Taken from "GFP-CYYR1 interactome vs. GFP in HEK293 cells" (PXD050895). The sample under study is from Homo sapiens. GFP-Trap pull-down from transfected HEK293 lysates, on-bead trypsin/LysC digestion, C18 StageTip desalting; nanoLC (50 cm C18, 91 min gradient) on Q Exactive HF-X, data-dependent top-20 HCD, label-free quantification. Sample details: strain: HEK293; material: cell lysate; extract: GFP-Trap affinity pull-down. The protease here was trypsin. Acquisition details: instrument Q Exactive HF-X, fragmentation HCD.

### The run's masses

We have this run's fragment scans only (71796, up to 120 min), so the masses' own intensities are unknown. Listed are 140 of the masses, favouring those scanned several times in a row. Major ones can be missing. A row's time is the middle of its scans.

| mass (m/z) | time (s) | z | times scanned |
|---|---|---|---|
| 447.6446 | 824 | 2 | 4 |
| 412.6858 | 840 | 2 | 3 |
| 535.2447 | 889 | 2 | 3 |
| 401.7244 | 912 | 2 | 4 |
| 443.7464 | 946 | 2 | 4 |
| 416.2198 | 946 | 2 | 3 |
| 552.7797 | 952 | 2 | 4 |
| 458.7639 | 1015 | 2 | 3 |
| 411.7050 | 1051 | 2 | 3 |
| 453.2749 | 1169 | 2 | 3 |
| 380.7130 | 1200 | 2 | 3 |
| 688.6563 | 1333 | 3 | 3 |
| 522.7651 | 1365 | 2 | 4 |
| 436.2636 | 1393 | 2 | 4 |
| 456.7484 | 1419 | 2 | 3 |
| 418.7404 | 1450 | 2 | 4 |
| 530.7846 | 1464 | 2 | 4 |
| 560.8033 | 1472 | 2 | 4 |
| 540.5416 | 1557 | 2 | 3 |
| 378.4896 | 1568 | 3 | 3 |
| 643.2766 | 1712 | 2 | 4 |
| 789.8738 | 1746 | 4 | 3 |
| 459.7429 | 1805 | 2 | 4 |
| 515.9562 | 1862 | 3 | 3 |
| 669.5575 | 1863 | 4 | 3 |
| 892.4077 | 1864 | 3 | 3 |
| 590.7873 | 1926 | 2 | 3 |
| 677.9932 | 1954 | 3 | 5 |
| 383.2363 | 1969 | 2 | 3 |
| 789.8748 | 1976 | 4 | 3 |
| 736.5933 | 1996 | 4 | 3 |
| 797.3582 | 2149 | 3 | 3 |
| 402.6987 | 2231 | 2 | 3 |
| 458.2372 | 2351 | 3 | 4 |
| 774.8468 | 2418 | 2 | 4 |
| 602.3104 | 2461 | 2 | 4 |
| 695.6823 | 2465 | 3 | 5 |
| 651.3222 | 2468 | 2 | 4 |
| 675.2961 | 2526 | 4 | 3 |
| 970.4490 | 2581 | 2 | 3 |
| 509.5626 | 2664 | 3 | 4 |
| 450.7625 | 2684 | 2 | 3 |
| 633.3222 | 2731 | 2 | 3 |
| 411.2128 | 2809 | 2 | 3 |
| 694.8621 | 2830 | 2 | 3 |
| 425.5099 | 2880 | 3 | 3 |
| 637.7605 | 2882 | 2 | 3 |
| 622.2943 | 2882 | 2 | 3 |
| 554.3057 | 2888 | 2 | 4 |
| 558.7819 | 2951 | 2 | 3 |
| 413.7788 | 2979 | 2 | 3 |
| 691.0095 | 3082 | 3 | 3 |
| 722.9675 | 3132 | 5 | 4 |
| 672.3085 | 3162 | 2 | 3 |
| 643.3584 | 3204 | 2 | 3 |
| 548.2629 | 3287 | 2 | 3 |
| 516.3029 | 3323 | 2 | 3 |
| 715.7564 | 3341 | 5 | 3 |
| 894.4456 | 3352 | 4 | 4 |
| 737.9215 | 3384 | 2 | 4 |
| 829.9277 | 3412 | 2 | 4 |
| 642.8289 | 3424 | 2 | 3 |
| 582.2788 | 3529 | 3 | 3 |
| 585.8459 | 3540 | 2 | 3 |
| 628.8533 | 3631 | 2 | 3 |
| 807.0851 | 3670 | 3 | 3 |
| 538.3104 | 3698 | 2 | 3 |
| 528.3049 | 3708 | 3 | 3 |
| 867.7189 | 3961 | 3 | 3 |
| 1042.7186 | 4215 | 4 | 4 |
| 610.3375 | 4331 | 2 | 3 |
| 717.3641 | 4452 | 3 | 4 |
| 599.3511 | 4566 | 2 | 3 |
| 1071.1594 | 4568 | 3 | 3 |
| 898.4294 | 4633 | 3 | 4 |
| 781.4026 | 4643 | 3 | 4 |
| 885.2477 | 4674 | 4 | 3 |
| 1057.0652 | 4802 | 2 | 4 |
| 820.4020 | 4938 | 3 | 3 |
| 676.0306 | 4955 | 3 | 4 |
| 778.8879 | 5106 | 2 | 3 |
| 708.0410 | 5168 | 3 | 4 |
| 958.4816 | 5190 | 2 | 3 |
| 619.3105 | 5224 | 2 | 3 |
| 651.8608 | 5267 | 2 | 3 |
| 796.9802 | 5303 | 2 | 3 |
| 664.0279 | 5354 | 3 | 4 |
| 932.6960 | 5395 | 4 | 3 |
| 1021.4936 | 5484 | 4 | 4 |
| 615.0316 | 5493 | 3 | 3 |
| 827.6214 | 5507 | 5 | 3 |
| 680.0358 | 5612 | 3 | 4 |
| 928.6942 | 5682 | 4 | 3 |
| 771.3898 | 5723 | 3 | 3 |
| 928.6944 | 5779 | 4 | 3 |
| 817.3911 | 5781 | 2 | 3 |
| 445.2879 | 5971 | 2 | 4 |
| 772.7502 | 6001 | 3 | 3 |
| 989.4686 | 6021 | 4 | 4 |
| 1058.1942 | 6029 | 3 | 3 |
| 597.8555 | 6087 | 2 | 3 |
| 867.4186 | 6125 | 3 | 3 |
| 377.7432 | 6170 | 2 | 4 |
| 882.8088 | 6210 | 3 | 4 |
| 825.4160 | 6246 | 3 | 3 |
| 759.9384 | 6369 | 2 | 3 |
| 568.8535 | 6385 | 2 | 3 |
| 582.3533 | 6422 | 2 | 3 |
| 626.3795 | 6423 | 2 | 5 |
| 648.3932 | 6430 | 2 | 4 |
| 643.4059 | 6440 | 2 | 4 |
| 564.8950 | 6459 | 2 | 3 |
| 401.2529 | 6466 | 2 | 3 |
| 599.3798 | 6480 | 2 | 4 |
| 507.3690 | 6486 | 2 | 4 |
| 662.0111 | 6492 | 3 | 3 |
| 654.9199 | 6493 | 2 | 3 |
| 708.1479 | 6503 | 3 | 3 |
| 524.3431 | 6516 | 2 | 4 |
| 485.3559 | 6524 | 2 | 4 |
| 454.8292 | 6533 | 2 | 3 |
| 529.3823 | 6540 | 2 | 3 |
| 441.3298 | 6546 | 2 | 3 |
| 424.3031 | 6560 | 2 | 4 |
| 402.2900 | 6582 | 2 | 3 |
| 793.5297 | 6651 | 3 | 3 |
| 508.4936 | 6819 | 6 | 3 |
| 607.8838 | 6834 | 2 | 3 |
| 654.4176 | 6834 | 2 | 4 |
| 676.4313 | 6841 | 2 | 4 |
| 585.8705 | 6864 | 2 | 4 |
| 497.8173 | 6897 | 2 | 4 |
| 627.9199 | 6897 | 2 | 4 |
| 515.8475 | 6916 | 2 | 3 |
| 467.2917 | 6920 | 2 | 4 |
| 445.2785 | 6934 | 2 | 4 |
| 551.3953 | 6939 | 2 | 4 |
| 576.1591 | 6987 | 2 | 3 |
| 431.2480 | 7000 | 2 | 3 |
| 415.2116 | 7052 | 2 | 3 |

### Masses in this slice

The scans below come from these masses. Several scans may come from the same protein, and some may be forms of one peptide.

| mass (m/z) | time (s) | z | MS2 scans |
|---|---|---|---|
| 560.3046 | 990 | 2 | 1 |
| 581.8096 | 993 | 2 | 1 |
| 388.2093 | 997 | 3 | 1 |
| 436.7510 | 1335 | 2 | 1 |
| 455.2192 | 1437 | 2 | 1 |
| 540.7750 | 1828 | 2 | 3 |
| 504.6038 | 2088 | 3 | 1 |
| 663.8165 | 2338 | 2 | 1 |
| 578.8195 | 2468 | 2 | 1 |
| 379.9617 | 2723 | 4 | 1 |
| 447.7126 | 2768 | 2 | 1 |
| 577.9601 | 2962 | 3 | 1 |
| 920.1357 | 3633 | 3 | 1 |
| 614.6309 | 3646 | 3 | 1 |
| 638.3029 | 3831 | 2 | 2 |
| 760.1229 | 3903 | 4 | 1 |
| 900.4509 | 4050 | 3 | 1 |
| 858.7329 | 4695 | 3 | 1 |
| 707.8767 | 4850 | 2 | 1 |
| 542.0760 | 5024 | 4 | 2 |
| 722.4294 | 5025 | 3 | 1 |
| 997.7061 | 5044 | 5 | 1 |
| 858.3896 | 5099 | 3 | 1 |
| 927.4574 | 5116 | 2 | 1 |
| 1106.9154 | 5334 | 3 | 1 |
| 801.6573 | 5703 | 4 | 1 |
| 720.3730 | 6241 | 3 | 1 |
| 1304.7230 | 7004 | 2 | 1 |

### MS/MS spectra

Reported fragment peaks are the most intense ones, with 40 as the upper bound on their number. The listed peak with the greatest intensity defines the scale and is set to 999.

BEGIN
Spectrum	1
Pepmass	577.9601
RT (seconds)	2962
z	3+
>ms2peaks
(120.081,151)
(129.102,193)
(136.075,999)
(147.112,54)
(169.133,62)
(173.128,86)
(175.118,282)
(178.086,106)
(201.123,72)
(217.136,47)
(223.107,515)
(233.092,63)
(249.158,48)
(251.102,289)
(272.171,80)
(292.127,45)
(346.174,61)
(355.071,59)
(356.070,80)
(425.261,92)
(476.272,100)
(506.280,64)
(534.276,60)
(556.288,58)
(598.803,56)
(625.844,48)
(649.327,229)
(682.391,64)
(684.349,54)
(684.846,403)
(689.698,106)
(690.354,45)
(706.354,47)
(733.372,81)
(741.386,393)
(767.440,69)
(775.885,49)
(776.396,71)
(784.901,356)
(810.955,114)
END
Annotated peaks:
136.075  imm(Y)
223.107  a2
684.846  y11²⁺
741.386  y12²⁺
784.901  y13²⁺
251.102  b2
175.118  y1
649.327  y10²⁺
425.261  y3
173.128  internal SL-CO
201.123  internal SL
776.396  y13-NH3²⁺
233.092  b2-H2O
346.174  b3-H2O
534.276  y8²⁺
598.803  y9²⁺
Potential peptides:
#1 YSLATEEIERDLHR	0.99

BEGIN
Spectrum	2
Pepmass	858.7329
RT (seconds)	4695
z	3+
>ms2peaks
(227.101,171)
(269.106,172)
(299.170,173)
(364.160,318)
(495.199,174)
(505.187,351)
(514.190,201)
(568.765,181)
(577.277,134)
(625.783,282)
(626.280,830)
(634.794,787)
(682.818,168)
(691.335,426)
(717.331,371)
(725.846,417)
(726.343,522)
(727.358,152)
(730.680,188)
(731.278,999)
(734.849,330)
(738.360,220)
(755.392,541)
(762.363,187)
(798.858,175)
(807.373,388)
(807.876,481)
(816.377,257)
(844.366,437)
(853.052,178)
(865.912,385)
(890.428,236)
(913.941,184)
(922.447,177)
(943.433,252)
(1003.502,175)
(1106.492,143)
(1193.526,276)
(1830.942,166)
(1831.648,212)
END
Annotated peaks:
731.278  y6
626.280  b10-NH3²⁺
634.794  b10²⁺
755.392  b6
726.343  b12-NH3²⁺
807.876  b13-H2O²⁺ 13C
844.366  y7
691.335  b11²⁺
725.846  b12-H2O²⁺
807.373  b13-H2O²⁺
865.912  b14²⁺
505.187  y4
734.849  b12²⁺
364.160  internal PEH
625.783  b10-H2O²⁺
1193.526  y10
816.377  b13²⁺
943.433  y8
738.360  b6-NH3
514.190  internal PWDD
913.941  b15-NH3²⁺
568.765  b9-NH3²⁺
853.052  p-NH3³⁺
922.447  b15²⁺
495.199  internal PEHM
299.170  b3
269.106  internal HM
227.101  internal PE
682.818  b11-NH3²⁺
1106.492  y9
577.277  b9²⁺
Potential peptides:
#1 QGLYRHPWDDISYVLPEHMSM	0.99

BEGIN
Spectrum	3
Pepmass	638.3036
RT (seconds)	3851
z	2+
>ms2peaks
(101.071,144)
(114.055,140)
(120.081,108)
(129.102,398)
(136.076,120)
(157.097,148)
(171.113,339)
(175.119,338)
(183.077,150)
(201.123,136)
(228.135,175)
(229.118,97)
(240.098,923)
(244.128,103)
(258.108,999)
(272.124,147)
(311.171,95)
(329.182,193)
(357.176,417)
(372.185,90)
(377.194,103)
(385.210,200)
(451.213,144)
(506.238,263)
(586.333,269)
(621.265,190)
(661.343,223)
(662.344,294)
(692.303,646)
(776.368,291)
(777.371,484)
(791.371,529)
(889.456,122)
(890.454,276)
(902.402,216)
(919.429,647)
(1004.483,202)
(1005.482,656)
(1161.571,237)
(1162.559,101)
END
Annotated peaks:
258.108  b3
240.098  b3-H2O
919.429  y8
692.303  y6
791.371  y7
357.176  b4
129.102  internal GV-CO
171.113  internal VA
175.119  y1
506.238  y4
902.402  y8-NH3
329.182  a4
621.265  y5
228.135  internal VQ
183.077  b2-H2O
157.097  internal GV
101.071  imm(Q)
451.213  y8-H2O²⁺
114.055  b1
201.123  internal EV-CO
244.128  internal SGV
377.194  y3
1162.559  y11
229.118  internal EV
372.185  internal SGVQ
Potential peptides:
#1 (+42.01)-ASGVQVADEVCR	0.99

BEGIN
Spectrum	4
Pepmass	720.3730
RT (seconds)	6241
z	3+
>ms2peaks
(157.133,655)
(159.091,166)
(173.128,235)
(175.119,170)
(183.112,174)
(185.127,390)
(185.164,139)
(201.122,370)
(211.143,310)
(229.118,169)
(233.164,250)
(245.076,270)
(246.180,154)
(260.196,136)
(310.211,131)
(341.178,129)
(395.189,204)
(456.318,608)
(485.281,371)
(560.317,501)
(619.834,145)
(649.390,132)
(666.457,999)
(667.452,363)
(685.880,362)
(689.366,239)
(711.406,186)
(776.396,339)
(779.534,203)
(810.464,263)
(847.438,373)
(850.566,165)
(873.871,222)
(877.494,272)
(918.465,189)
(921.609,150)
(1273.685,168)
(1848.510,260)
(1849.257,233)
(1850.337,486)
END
Annotated peaks:
157.133  a2
185.127  b2
685.880  y12²⁺
877.494  y7
260.196  y2
649.390  y5
Potential peptides:
#1 ALLSSSDDPPAEVDIFELLK	0.90

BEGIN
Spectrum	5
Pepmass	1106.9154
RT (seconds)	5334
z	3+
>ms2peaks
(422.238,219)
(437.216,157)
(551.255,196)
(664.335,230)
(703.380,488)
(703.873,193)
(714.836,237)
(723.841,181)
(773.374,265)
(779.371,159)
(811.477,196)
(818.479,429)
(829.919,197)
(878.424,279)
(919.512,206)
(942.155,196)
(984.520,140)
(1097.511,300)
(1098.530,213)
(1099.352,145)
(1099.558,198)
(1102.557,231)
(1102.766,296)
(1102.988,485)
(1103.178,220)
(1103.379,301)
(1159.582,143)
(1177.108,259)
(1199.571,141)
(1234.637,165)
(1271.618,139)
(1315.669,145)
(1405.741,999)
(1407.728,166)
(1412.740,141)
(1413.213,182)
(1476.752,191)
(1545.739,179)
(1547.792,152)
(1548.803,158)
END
Annotated peaks:
1405.741  y12
703.380  y12²⁺
818.479  y7
773.374  b15²⁺
714.836  b14-H2O²⁺
422.238  y3
919.512  y8
829.919  b16²⁺
1476.752  y13
723.841  b14²⁺
1545.739  b15
1548.803  y14 13C
1547.792  y14
Potential peptides:
#1 KEQGVLTGMNETSAVIIAAPQNFTPSVIFQK	0.90

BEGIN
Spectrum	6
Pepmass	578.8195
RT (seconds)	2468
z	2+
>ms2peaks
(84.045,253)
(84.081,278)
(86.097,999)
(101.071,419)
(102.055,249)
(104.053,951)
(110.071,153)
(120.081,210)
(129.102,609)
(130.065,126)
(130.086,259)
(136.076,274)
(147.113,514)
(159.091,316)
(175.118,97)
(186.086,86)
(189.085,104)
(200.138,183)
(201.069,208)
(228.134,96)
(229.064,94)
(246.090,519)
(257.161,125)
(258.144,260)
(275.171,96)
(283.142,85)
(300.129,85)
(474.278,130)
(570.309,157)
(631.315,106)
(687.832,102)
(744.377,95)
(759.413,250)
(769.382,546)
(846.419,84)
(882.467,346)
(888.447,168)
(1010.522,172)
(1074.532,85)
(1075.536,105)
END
Annotated peaks:
86.097  imm(L/I)
129.102  y1-H2O
769.382  b7
147.113  y1
101.071  imm(Q)
882.467  b8
84.081  imm(K-NH3)
258.144  y2-NH3
130.086  y1-NH3
84.045  imm(E-H2O)
102.055  imm(E)
1010.522  b9
570.309  p-NH3²⁺
257.161  y2-H2O
275.171  y2
Potential peptides:
#1 (+42.01)-AALRDAEIQK	0.90
Probably mixed in: MNINGQWEGEVNGRK (3+), giving b2 246.090, y4 474.278, y7 759.413, y8 888.447, y9 1074.532

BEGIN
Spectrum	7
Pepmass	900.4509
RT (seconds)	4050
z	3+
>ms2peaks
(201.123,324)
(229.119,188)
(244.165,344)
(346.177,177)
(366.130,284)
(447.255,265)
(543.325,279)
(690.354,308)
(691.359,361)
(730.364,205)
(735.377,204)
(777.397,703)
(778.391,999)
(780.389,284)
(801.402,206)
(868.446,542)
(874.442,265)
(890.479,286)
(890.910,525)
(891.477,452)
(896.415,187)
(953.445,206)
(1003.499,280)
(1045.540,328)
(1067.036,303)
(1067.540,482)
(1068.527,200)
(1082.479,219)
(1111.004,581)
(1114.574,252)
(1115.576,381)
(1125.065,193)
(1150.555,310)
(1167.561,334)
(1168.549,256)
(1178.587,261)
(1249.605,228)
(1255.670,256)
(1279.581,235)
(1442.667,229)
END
Annotated peaks:
778.391  y14²⁺
1067.540  y19²⁺ 13C
244.165  y2
1167.561  y21²⁺
1045.540  b9
201.123  b2
1150.555  y11
1067.036  y19²⁺
1003.499  y10
543.325  y6
874.442  y9
1255.670  b11
1279.581  y12
1442.667  y13
346.177  b3-H2O
Potential peptides:
#1 ISYSNPVRQPLYEFEDCLGGGKPK selected as M+2	0.99

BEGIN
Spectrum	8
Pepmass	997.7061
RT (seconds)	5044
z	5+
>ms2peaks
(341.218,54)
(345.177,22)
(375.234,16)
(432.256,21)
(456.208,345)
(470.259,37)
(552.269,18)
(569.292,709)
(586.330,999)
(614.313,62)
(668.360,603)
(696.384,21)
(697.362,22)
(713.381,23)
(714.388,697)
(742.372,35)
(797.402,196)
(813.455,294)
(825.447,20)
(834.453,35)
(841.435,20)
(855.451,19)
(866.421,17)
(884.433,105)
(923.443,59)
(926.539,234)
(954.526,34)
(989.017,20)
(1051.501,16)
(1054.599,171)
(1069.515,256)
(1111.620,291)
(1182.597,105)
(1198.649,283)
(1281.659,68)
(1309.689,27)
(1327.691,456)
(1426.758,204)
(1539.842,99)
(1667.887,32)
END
Annotated peaks: no ion series assigned
Potential peptides: no peptide assigned

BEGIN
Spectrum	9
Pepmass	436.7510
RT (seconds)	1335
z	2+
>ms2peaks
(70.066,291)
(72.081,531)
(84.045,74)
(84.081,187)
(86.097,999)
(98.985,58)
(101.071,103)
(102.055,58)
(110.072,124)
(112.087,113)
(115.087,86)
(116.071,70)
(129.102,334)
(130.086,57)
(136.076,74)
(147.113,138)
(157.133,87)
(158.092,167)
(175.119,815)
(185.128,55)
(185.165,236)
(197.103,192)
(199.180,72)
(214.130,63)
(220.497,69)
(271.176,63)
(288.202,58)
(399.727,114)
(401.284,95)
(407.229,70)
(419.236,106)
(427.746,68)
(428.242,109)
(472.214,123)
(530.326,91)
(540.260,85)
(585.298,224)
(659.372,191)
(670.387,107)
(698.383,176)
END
Annotated peaks:
86.097  imm(L/I)
175.119  y1
585.298  b5
197.103  b2-NH3
659.372  y5
698.383  b6
158.092  y1-NH3
472.214  b4
399.727  y6-NH3²⁺
112.087  imm(R-NH3)
428.242  p-NH3²⁺
670.387  a6
401.284  y3
530.326  y4
84.045  imm(E-H2O)
427.746  p-H2O²⁺
271.176  y2-NH3
214.130  b2
288.202  y2
102.055  imm(E)
Potential peptides:
#1 GREELLR	0.99

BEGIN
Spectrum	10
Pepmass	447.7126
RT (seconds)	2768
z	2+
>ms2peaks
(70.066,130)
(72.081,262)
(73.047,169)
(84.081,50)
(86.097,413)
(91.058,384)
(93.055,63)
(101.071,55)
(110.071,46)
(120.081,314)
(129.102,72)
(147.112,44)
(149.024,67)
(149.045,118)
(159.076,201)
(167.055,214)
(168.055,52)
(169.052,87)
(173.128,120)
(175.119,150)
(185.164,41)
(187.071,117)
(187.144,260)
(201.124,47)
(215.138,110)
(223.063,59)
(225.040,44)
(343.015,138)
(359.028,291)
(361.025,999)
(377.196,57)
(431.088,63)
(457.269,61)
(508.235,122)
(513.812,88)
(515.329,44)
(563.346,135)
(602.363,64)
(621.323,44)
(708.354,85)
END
Annotated peaks:
86.097  imm(L/I)
159.076  a2
175.119  y1
508.235  y4
187.071  b2
708.354  y6
377.196  y3
621.323  y5
Potential peptides:
#1 DASLMAMR	0.99

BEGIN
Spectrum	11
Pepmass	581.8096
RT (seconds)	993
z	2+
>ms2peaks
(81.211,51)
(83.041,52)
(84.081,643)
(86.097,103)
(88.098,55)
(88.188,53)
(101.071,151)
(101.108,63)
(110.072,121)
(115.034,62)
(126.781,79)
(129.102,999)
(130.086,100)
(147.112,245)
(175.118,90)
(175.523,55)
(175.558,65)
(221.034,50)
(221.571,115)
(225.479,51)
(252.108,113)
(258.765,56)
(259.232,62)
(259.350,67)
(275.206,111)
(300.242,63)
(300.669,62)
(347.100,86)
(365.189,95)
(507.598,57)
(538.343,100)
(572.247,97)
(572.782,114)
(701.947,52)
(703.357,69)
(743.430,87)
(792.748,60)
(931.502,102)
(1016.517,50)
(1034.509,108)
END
Annotated peaks:
129.102  y1-H2O
84.081  imm(K-NH3)
147.112  y1
275.206  y2
1034.509  y9
86.097  imm(L/I)
931.502  y8
130.086  y1-NH3
743.430  y6
101.108  a1
1016.517  b9
Potential peptides:
#1 KCSTPEEIKK	0.99

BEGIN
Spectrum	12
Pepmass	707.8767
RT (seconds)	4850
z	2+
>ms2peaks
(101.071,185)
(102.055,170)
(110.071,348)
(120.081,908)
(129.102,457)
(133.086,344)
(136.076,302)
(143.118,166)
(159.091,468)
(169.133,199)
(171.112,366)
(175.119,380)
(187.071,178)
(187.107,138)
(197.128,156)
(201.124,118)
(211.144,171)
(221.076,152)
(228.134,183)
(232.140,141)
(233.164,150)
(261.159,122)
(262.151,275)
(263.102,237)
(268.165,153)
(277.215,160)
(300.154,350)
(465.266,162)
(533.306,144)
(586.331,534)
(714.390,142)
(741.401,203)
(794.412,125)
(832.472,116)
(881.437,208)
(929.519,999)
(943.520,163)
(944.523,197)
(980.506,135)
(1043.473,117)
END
Annotated peaks:
929.519  y8
159.091  imm(W)
175.119  y1
171.112  b2
300.154  b3
102.055  imm(E)
143.118  a2
465.266  y8²⁺
533.306  y5
832.472  y7
Potential peptides:
#1 VAEWPWLSGTIR	0.99

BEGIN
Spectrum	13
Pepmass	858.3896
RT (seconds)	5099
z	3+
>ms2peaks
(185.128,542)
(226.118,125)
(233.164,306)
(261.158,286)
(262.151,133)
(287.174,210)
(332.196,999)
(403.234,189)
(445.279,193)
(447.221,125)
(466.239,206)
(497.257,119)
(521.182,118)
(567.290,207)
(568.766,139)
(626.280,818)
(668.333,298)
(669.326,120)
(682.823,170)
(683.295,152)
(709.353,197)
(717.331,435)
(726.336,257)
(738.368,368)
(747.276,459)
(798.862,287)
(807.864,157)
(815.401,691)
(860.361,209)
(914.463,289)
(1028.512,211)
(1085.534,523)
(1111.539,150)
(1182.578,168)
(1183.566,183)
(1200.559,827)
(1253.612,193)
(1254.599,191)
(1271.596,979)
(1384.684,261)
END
Annotated peaks:
626.280  b10²⁺
747.276  y6
717.331  b12-H2O²⁺
738.368  b6
798.862  b13-H2O²⁺
726.336  b12²⁺
860.361  y7
682.823  b11²⁺
807.864  b13²⁺
568.766  b9²⁺
521.182  y4
Potential peptides:
#1 (-17.03)-QGLYRHPWDDISYVLPEHM(+15.99)SM	0.60
#2 (-17.03)-QGLYRHPWDDISYVLPEHMSM(+15.99)	0.30

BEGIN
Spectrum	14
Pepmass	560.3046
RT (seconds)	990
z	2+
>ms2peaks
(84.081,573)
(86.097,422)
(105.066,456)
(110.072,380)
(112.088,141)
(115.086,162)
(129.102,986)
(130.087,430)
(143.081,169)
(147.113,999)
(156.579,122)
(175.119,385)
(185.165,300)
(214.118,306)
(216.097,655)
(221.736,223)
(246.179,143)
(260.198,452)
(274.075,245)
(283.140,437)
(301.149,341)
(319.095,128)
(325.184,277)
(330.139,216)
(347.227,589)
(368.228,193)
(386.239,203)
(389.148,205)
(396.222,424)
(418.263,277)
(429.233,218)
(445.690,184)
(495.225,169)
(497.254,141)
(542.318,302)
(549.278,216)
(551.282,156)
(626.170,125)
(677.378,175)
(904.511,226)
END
Annotated peaks:
147.113  y1
129.102  y1-H2O
216.097  b2
84.081  imm(K-NH3)
130.087  y1-NH3
86.097  imm(L/I)
904.511  y8
549.278  y5
330.139  b3
677.378  y6
246.179  y2
Potential peptides:
#1 SQNLKESSVK	0.99

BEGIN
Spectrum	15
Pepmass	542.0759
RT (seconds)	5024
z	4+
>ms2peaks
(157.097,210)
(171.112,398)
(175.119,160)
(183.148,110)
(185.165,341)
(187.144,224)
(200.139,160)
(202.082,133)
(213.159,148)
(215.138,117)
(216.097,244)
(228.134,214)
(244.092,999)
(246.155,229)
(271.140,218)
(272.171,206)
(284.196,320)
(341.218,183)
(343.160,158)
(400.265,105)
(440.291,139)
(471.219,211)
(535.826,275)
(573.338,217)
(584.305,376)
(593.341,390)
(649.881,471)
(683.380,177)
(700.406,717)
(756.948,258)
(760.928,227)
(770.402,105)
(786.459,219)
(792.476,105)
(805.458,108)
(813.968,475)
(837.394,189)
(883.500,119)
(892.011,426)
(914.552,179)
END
Annotated peaks:
700.406  y12²⁺
813.968  y14²⁺
649.881  y11²⁺
892.011  y16²⁺
171.112  b2
593.341  y10²⁺
185.165  internal LV-CO
284.196  b3
535.826  y9²⁺
756.948  y13²⁺
187.144  internal LT-CO
786.459  y6
271.140  internal GVN
228.134  internal NL
157.097  internal VG
272.171  y2
914.552  y7
175.119  y1
200.139  internal NL-CO
213.159  internal LV
215.138  internal LT
805.458  y14-NH3²⁺
400.265  y3
Potential peptides:
#1 LGLVGVNLTLDGVKSWLKPR	0.99

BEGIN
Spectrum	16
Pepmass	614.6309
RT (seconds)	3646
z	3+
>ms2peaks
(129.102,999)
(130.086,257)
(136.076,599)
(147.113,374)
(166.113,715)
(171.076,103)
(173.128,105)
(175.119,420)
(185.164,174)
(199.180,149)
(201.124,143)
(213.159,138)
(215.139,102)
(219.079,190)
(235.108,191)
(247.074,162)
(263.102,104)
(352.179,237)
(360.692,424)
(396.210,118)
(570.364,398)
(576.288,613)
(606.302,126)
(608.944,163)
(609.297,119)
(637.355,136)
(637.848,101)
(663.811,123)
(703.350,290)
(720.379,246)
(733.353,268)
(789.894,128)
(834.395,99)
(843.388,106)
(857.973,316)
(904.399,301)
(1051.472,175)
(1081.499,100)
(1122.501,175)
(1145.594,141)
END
Annotated peaks:
166.113  y2²⁺
576.288  y14³⁺
136.076  imm(Y)
360.692  y5²⁺
175.119  y1
904.399  b8
703.350  y5-NH3
733.353  y12-NH3²⁺
720.379  y5
352.179  y5-NH3²⁺
219.079  a2
1051.472  b9
1122.501  b10
247.074  b2
789.894  y13-NH3²⁺
606.302  y4-NH3
663.811  y11²⁺
396.210  y6²⁺
834.395  b14²⁺
Potential peptides:
#1 DMIREVCGFAPYERR	0.99

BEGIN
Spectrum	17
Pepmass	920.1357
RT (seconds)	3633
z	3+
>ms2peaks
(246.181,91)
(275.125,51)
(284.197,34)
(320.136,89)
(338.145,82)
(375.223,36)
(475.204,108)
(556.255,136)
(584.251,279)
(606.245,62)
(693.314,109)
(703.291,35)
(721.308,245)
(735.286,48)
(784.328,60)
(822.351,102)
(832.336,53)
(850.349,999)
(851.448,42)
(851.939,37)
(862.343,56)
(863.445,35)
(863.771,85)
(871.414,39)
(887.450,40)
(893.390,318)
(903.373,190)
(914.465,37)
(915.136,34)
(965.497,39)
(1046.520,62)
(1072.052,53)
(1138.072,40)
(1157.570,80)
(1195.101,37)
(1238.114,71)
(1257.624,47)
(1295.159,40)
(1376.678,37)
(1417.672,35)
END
Annotated peaks:
246.181  y2
1157.570  y10
1238.114  y21²⁺
1072.052  y18²⁺
851.448  y14²⁺
965.497  y16²⁺
914.465  p-NH3³⁺
375.223  y3
1417.672  y12
284.197  b3
Potential peptides:
#1 VALSNMNVIDRKPYPDDENLVEVK	0.90

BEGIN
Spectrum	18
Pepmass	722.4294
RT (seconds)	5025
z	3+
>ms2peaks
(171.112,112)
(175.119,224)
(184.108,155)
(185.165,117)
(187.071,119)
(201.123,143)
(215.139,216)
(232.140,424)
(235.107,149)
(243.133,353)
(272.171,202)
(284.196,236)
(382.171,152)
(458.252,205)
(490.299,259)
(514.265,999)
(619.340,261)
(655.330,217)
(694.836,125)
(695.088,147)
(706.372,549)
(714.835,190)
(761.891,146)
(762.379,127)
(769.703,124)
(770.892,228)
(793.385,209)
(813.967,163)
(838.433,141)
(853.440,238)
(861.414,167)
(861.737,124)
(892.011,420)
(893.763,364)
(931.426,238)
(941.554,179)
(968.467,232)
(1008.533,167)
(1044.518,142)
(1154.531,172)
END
Same neutral mass as scan 15, in a different charge state and at about the same time. Recurring here: scan 15's b2, b3, y1, y2, y14²⁺ and y16²⁺.
Annotated peaks:
892.011  y16²⁺
284.196  b3
175.119  y1
272.171  y2
941.554  y17²⁺
813.967  y14²⁺
171.112  b2
Potential peptides:
#1 LGLVGVNLTLDGVKSWLKPR	0.90
Probably mixed in: IEIESFYEGEDFSETLTR (3+), giving b2 243.133, y4 490.299, y5 619.340, y6 706.372, y7 853.440, y8 968.467, y10 1154.531

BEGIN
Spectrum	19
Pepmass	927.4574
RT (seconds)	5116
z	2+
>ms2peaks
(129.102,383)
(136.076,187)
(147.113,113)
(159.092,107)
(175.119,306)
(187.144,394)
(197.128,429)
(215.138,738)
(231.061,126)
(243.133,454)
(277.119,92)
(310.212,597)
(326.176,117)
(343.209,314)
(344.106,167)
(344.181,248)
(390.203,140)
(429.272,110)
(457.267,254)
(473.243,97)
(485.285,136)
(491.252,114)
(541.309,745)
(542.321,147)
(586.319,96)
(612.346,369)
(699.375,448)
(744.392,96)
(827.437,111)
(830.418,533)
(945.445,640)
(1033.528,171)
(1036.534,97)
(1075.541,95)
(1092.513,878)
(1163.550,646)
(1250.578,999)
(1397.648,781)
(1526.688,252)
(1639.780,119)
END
Annotated peaks:
1250.578  y12
1092.513  y10
1397.648  y13
541.309  y5
215.138  b2
1163.550  y11
945.445  y9
310.212  b3-H2O
830.418  y8
243.133  internal LE
699.375  y7
197.128  b2-H2O
187.144  a2
612.346  y6
343.209  y3
175.119  y1
457.267  b4
1526.688  y14
344.181  internal TLE
390.203  internal LEF
1639.780  y15
491.252  internal TLEF
429.272  a4
586.319  b5-H2O
744.392  b7-H2O
277.119  internal EF
Potential peptides:
#1 LTLEFSAFDMSAPTPAR	0.99

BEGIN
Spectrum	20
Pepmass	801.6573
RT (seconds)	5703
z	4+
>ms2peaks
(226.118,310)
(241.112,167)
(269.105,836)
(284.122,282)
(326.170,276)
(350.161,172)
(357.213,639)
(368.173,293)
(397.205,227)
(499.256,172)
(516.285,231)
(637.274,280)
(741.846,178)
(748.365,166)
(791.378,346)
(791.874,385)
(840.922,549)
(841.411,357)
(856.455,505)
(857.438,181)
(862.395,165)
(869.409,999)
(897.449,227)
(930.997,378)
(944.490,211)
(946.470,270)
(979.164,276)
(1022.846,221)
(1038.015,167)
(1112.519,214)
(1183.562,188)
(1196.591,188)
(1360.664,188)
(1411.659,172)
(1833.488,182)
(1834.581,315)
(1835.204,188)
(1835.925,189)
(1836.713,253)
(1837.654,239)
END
Annotated peaks:
869.409  y7
269.105  b2
840.922  b14²⁺
856.455  y21³⁺
791.874  b13²⁺ 13C
791.378  b13²⁺
368.173  b3
637.274  b6
979.164  y25³⁺
897.449  b15²⁺
1022.846  y26³⁺
1112.519  y9
1183.562  y10
741.846  b12²⁺
499.256  y8²⁺
350.161  b3-H2O
1038.015  b18-NH3²⁺
241.112  a2
Potential peptides:
#1 HMVGPDWRQLFDVVIVQADKPSFFTDR	0.90

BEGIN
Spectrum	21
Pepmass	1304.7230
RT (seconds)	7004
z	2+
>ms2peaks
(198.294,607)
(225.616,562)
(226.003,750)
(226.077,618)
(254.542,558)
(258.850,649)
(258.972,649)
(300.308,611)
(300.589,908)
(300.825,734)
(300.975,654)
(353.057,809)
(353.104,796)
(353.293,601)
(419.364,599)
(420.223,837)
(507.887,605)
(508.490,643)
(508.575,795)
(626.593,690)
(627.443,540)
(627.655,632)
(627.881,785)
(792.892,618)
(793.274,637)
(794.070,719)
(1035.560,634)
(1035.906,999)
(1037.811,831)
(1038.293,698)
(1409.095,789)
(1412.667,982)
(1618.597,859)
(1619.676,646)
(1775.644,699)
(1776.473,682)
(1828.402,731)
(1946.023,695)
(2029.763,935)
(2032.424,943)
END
Annotated peaks: no ion series assigned
Potential peptides:
#1 STVASSEAKPAATIRIVQGLGVMPPK	0.30

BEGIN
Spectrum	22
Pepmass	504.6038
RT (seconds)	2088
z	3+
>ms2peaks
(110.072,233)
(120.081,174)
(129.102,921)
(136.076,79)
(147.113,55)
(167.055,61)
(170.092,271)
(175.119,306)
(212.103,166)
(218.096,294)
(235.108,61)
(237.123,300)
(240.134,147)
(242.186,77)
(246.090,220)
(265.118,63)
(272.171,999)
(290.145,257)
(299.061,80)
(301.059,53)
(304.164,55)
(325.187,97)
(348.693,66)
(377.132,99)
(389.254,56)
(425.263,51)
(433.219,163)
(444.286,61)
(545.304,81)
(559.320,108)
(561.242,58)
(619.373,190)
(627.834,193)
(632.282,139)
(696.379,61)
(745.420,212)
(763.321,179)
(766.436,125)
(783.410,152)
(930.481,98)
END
Annotated peaks:
175.119  y1
110.072  imm(H)
627.834  y11²⁺
120.081  imm(F)
783.410  y7
240.134  b2-H2O
559.320  y5
930.481  y8
325.187  internal PNL
348.693  y6²⁺
696.379  y6
Potential peptides:
#1 KEPNLFSHDAVVR	0.99
Probably mixed in: NMMAACDPR (2+), giving b2 246.090, y2 272.171, b3 377.132, y5 561.242, y6 632.282, y7 763.321

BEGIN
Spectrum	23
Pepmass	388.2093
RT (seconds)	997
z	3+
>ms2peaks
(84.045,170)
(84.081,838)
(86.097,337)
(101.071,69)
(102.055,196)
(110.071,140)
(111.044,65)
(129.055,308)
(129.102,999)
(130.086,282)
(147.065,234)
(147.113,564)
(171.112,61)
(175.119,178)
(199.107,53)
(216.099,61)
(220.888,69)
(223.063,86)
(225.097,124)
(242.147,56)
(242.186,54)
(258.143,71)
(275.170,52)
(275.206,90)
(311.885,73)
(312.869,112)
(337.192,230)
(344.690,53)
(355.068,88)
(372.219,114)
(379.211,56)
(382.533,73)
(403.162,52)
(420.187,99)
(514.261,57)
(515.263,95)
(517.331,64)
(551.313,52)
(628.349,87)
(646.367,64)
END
Annotated peaks:
129.102  y1-H2O
84.081  imm(K-NH3)
147.113  y1
86.097  imm(L/I)
130.086  y1-NH3
102.055  imm(E)
84.045  imm(E-H2O)
372.219  y6²⁺
420.187  b4
275.206  y2
382.533  p-NH3³⁺
646.367  y5
517.331  y4
403.162  b4-NH3
Potential peptides:
#1 KCSTPEEIKK	0.99

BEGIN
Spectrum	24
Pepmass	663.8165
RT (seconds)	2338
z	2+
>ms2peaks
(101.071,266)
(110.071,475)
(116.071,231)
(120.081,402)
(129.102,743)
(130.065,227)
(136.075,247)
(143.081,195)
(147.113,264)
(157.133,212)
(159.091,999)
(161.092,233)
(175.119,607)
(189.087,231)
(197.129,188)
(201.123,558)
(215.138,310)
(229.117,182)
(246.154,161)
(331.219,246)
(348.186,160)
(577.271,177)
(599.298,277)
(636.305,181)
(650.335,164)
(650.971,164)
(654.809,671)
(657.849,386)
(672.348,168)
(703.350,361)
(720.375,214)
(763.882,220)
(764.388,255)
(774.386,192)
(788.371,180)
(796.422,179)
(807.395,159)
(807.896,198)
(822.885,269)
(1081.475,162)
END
Annotated peaks:
654.809  p-H2O²⁺
175.119  y1
201.123  a2
120.081  imm(F)
703.350  y5-NH3
599.298  y10²⁺
136.075  imm(Y)
331.219  y2
720.375  y5
774.386  y6-NH3
229.117  b2
1081.475  y9-NH3
Potential peptides:
#1 EVCGFAPYERR	0.99

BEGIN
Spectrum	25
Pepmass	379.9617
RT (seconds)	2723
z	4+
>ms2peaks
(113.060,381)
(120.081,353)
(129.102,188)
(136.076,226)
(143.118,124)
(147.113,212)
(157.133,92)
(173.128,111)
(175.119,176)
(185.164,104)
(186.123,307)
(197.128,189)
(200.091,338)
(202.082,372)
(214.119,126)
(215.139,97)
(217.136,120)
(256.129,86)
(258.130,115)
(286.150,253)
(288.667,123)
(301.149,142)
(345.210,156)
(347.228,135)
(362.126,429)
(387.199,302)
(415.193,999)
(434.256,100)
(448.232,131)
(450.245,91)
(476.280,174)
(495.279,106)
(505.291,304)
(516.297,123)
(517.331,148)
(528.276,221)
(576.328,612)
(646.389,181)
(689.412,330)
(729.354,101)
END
Annotated peaks:
415.193  b3
576.328  y5
202.082  internal SN
689.412  y6
186.123  internal NV-CO
505.291  y4
387.199  a3
286.150  b2
528.276  b4
147.113  y1
129.102  y1-H2O
345.210  y6²⁺
301.149  internal SNV
214.119  internal NV
288.667  y5²⁺
495.279  y9²⁺
729.354  b6
434.256  y3
256.129  b4-NH3²⁺
Potential peptides:
#1 REELSNVLAAMRK	0.99

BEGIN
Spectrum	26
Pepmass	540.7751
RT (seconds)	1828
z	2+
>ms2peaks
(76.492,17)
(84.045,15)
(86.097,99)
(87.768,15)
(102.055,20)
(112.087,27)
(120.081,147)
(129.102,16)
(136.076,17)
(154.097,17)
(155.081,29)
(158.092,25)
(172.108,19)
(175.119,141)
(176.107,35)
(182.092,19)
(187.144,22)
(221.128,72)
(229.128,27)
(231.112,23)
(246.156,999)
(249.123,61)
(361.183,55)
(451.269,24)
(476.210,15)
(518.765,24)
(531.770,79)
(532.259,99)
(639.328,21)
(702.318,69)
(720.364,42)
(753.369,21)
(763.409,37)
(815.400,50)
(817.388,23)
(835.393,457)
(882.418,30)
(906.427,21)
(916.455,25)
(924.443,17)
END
Annotated peaks: no ion series assigned
Potential peptides: unidentified

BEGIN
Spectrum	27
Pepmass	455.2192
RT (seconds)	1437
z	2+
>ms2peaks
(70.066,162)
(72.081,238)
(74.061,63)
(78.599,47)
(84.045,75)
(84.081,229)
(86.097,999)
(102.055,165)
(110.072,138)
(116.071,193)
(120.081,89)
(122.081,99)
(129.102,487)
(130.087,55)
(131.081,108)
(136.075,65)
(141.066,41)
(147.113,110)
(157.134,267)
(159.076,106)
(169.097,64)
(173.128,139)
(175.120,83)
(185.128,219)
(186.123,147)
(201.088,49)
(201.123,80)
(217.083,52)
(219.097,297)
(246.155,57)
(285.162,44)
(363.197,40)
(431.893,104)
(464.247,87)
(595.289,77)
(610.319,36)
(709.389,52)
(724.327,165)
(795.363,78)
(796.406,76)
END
Annotated peaks:
84.081  imm(K-NH3)
116.071  y1
102.055  imm(E)
70.066  imm(P)
131.081  a2
159.076  b2
120.081  imm(F)
84.045  imm(E-H2O)
141.066  b2-H2O
Potential peptides:
#1 ASESSFGKP	0.90

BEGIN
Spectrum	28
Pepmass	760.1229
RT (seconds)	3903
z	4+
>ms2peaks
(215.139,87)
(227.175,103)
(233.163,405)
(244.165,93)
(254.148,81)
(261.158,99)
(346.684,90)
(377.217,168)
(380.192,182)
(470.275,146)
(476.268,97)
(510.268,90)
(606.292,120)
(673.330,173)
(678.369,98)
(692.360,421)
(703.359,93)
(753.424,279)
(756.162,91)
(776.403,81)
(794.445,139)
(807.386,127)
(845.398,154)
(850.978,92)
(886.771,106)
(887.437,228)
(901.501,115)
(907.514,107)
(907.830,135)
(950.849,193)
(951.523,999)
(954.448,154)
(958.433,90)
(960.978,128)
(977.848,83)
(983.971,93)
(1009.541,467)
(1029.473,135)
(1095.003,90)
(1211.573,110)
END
Annotated peaks:
692.360  y6
887.437  b16²⁺
380.192  b3
954.448  y8
470.275  internal PPFK
960.978  b17²⁺
807.386  y7
886.771  y23³⁺
703.359  b6-H2O
346.684  y6²⁺
1095.003  y19²⁺
215.139  a2
Potential peptides:
#1 EIHPPFKPATGRPEDTFYFDPEFTAK	0.90
Probably mixed in: LLEENETEAVTVPTPSPTPVR (3+), giving b2 227.175, y7 753.424, y9 951.523, b8 958.433, b9 1029.473

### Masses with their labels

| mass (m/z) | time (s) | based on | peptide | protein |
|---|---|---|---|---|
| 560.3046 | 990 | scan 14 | SQNLKESSVK | KDM3A |
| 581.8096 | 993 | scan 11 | KCSTPEEIKK | DSTN |
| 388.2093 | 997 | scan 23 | KCSTPEEIKK | DSTN |
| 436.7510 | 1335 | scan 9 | GREELLR | KATNA1 (or a close relative) |
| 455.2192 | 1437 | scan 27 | ASESSFGKP | KDM3A |
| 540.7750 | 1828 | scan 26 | unknown | - |
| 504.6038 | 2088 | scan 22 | KEPNLFSHDAVVR | REL |
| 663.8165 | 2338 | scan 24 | EVCGFAPYERR | RPL36 |
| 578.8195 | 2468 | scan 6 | (+42.01)-AALRDAEIQK | AS3MT |
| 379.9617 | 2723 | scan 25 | REELSNVLAAMRK | RPL36 |
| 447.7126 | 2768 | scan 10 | DASLMAMR | KATNA1 (or a close relative) |
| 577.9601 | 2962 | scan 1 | YSLATEEIERDLHR | TBC1D9B |
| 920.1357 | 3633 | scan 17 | VALSNMNVIDRKPYPDDENLVEVK | NPEPPS (or a close relative) |
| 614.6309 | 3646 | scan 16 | DMIREVCGFAPYERR | RPL36 |
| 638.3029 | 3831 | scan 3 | (+42.01)-ASGVQVADEVCR | DSTN |
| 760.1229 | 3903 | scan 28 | EIHPPFKPATGRPEDTFYFDPEFTAK | RPS6KA3 |
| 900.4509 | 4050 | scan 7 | ISYSNPVRQPLYEFEDCLGGGKPK selected as M+2 | ATG7 |
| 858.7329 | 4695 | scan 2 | QGLYRHPWDDISYVLPEHMSM | ACLY |
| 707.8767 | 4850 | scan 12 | VAEWPWLSGTIR | KDM3A |
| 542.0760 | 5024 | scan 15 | LGLVGVNLTLDGVKSWLKPR | ACLY |
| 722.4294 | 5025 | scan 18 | LGLVGVNLTLDGVKSWLKPR | ACLY |
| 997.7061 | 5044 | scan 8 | unknown | - |
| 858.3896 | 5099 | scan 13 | (-17.03)-QGLYRHPWDDISYVLPEHM(+15.99)SM (site uncertain) | ACLY |
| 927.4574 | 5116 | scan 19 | LTLEFSAFDMSAPTPAR | ATG7 |
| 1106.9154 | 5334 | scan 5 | KEQGVLTGMNETSAVIIAAPQNFTPSVIFQK | AP3B1 |
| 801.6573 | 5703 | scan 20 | HMVGPDWRQLFDVVIVQADKPSFFTDR | NT5DC2 |
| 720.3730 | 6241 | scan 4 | ALLSSSDDPPAEVDIFELLK | TBC1D9B |
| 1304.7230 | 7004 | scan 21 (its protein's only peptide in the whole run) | STVASSEAKPAATIRIVQGLGVMPPK (only a guess) | NFRKB, if the peptide is right (rests on one peptide) |

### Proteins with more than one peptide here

- Scans 1 and 4: 2 peptides of TBC1 domain family member 9B (TBC1D9B, Q66K14). These scans cover residues 546-559 and 749-768 of its 1250 residues.
- Scans 2, 13, 15 and 18: 2 peptides of ATP-citrate synthase (ACLY, P53396). These scans cover residues 69-88 and 1081-1101 of its 1101 residues.
- Scans 3, 11 and 23: 2 peptides of Destrin (DSTN, P60981). These scans cover residues 2-13 and 22-31 of its 165 residues.
- Scans 7 and 19: 2 peptides of Ubiquitin-like modifier-activating enzyme ATG7 (ATG7, O95352). These scans cover residues 63-79 and 390-413 of its 703 residues.
- Scans 9 and 10: 2 peptides of Katanin p60 ATPase-containing subunit A1 (KATNA1, O75449). These scans cover residues 386-392 and 427-434 of its 491 residues. Each could also come from a close relative.
- Scans 12, 14 and 27: 3 peptides of Lysine-specific demethylase 3A (KDM3A, Q9Y4C1). These scans cover residues 38-49, 481-490 and 1313-1321 of its 1321 residues.
- Scans 16, 24 and 25: 3 peptides of Large ribosomal subunit protein eL36 (RPL36, Q9Y3U8). These scans cover residues 42-56 and 87-99 of its 105 residues.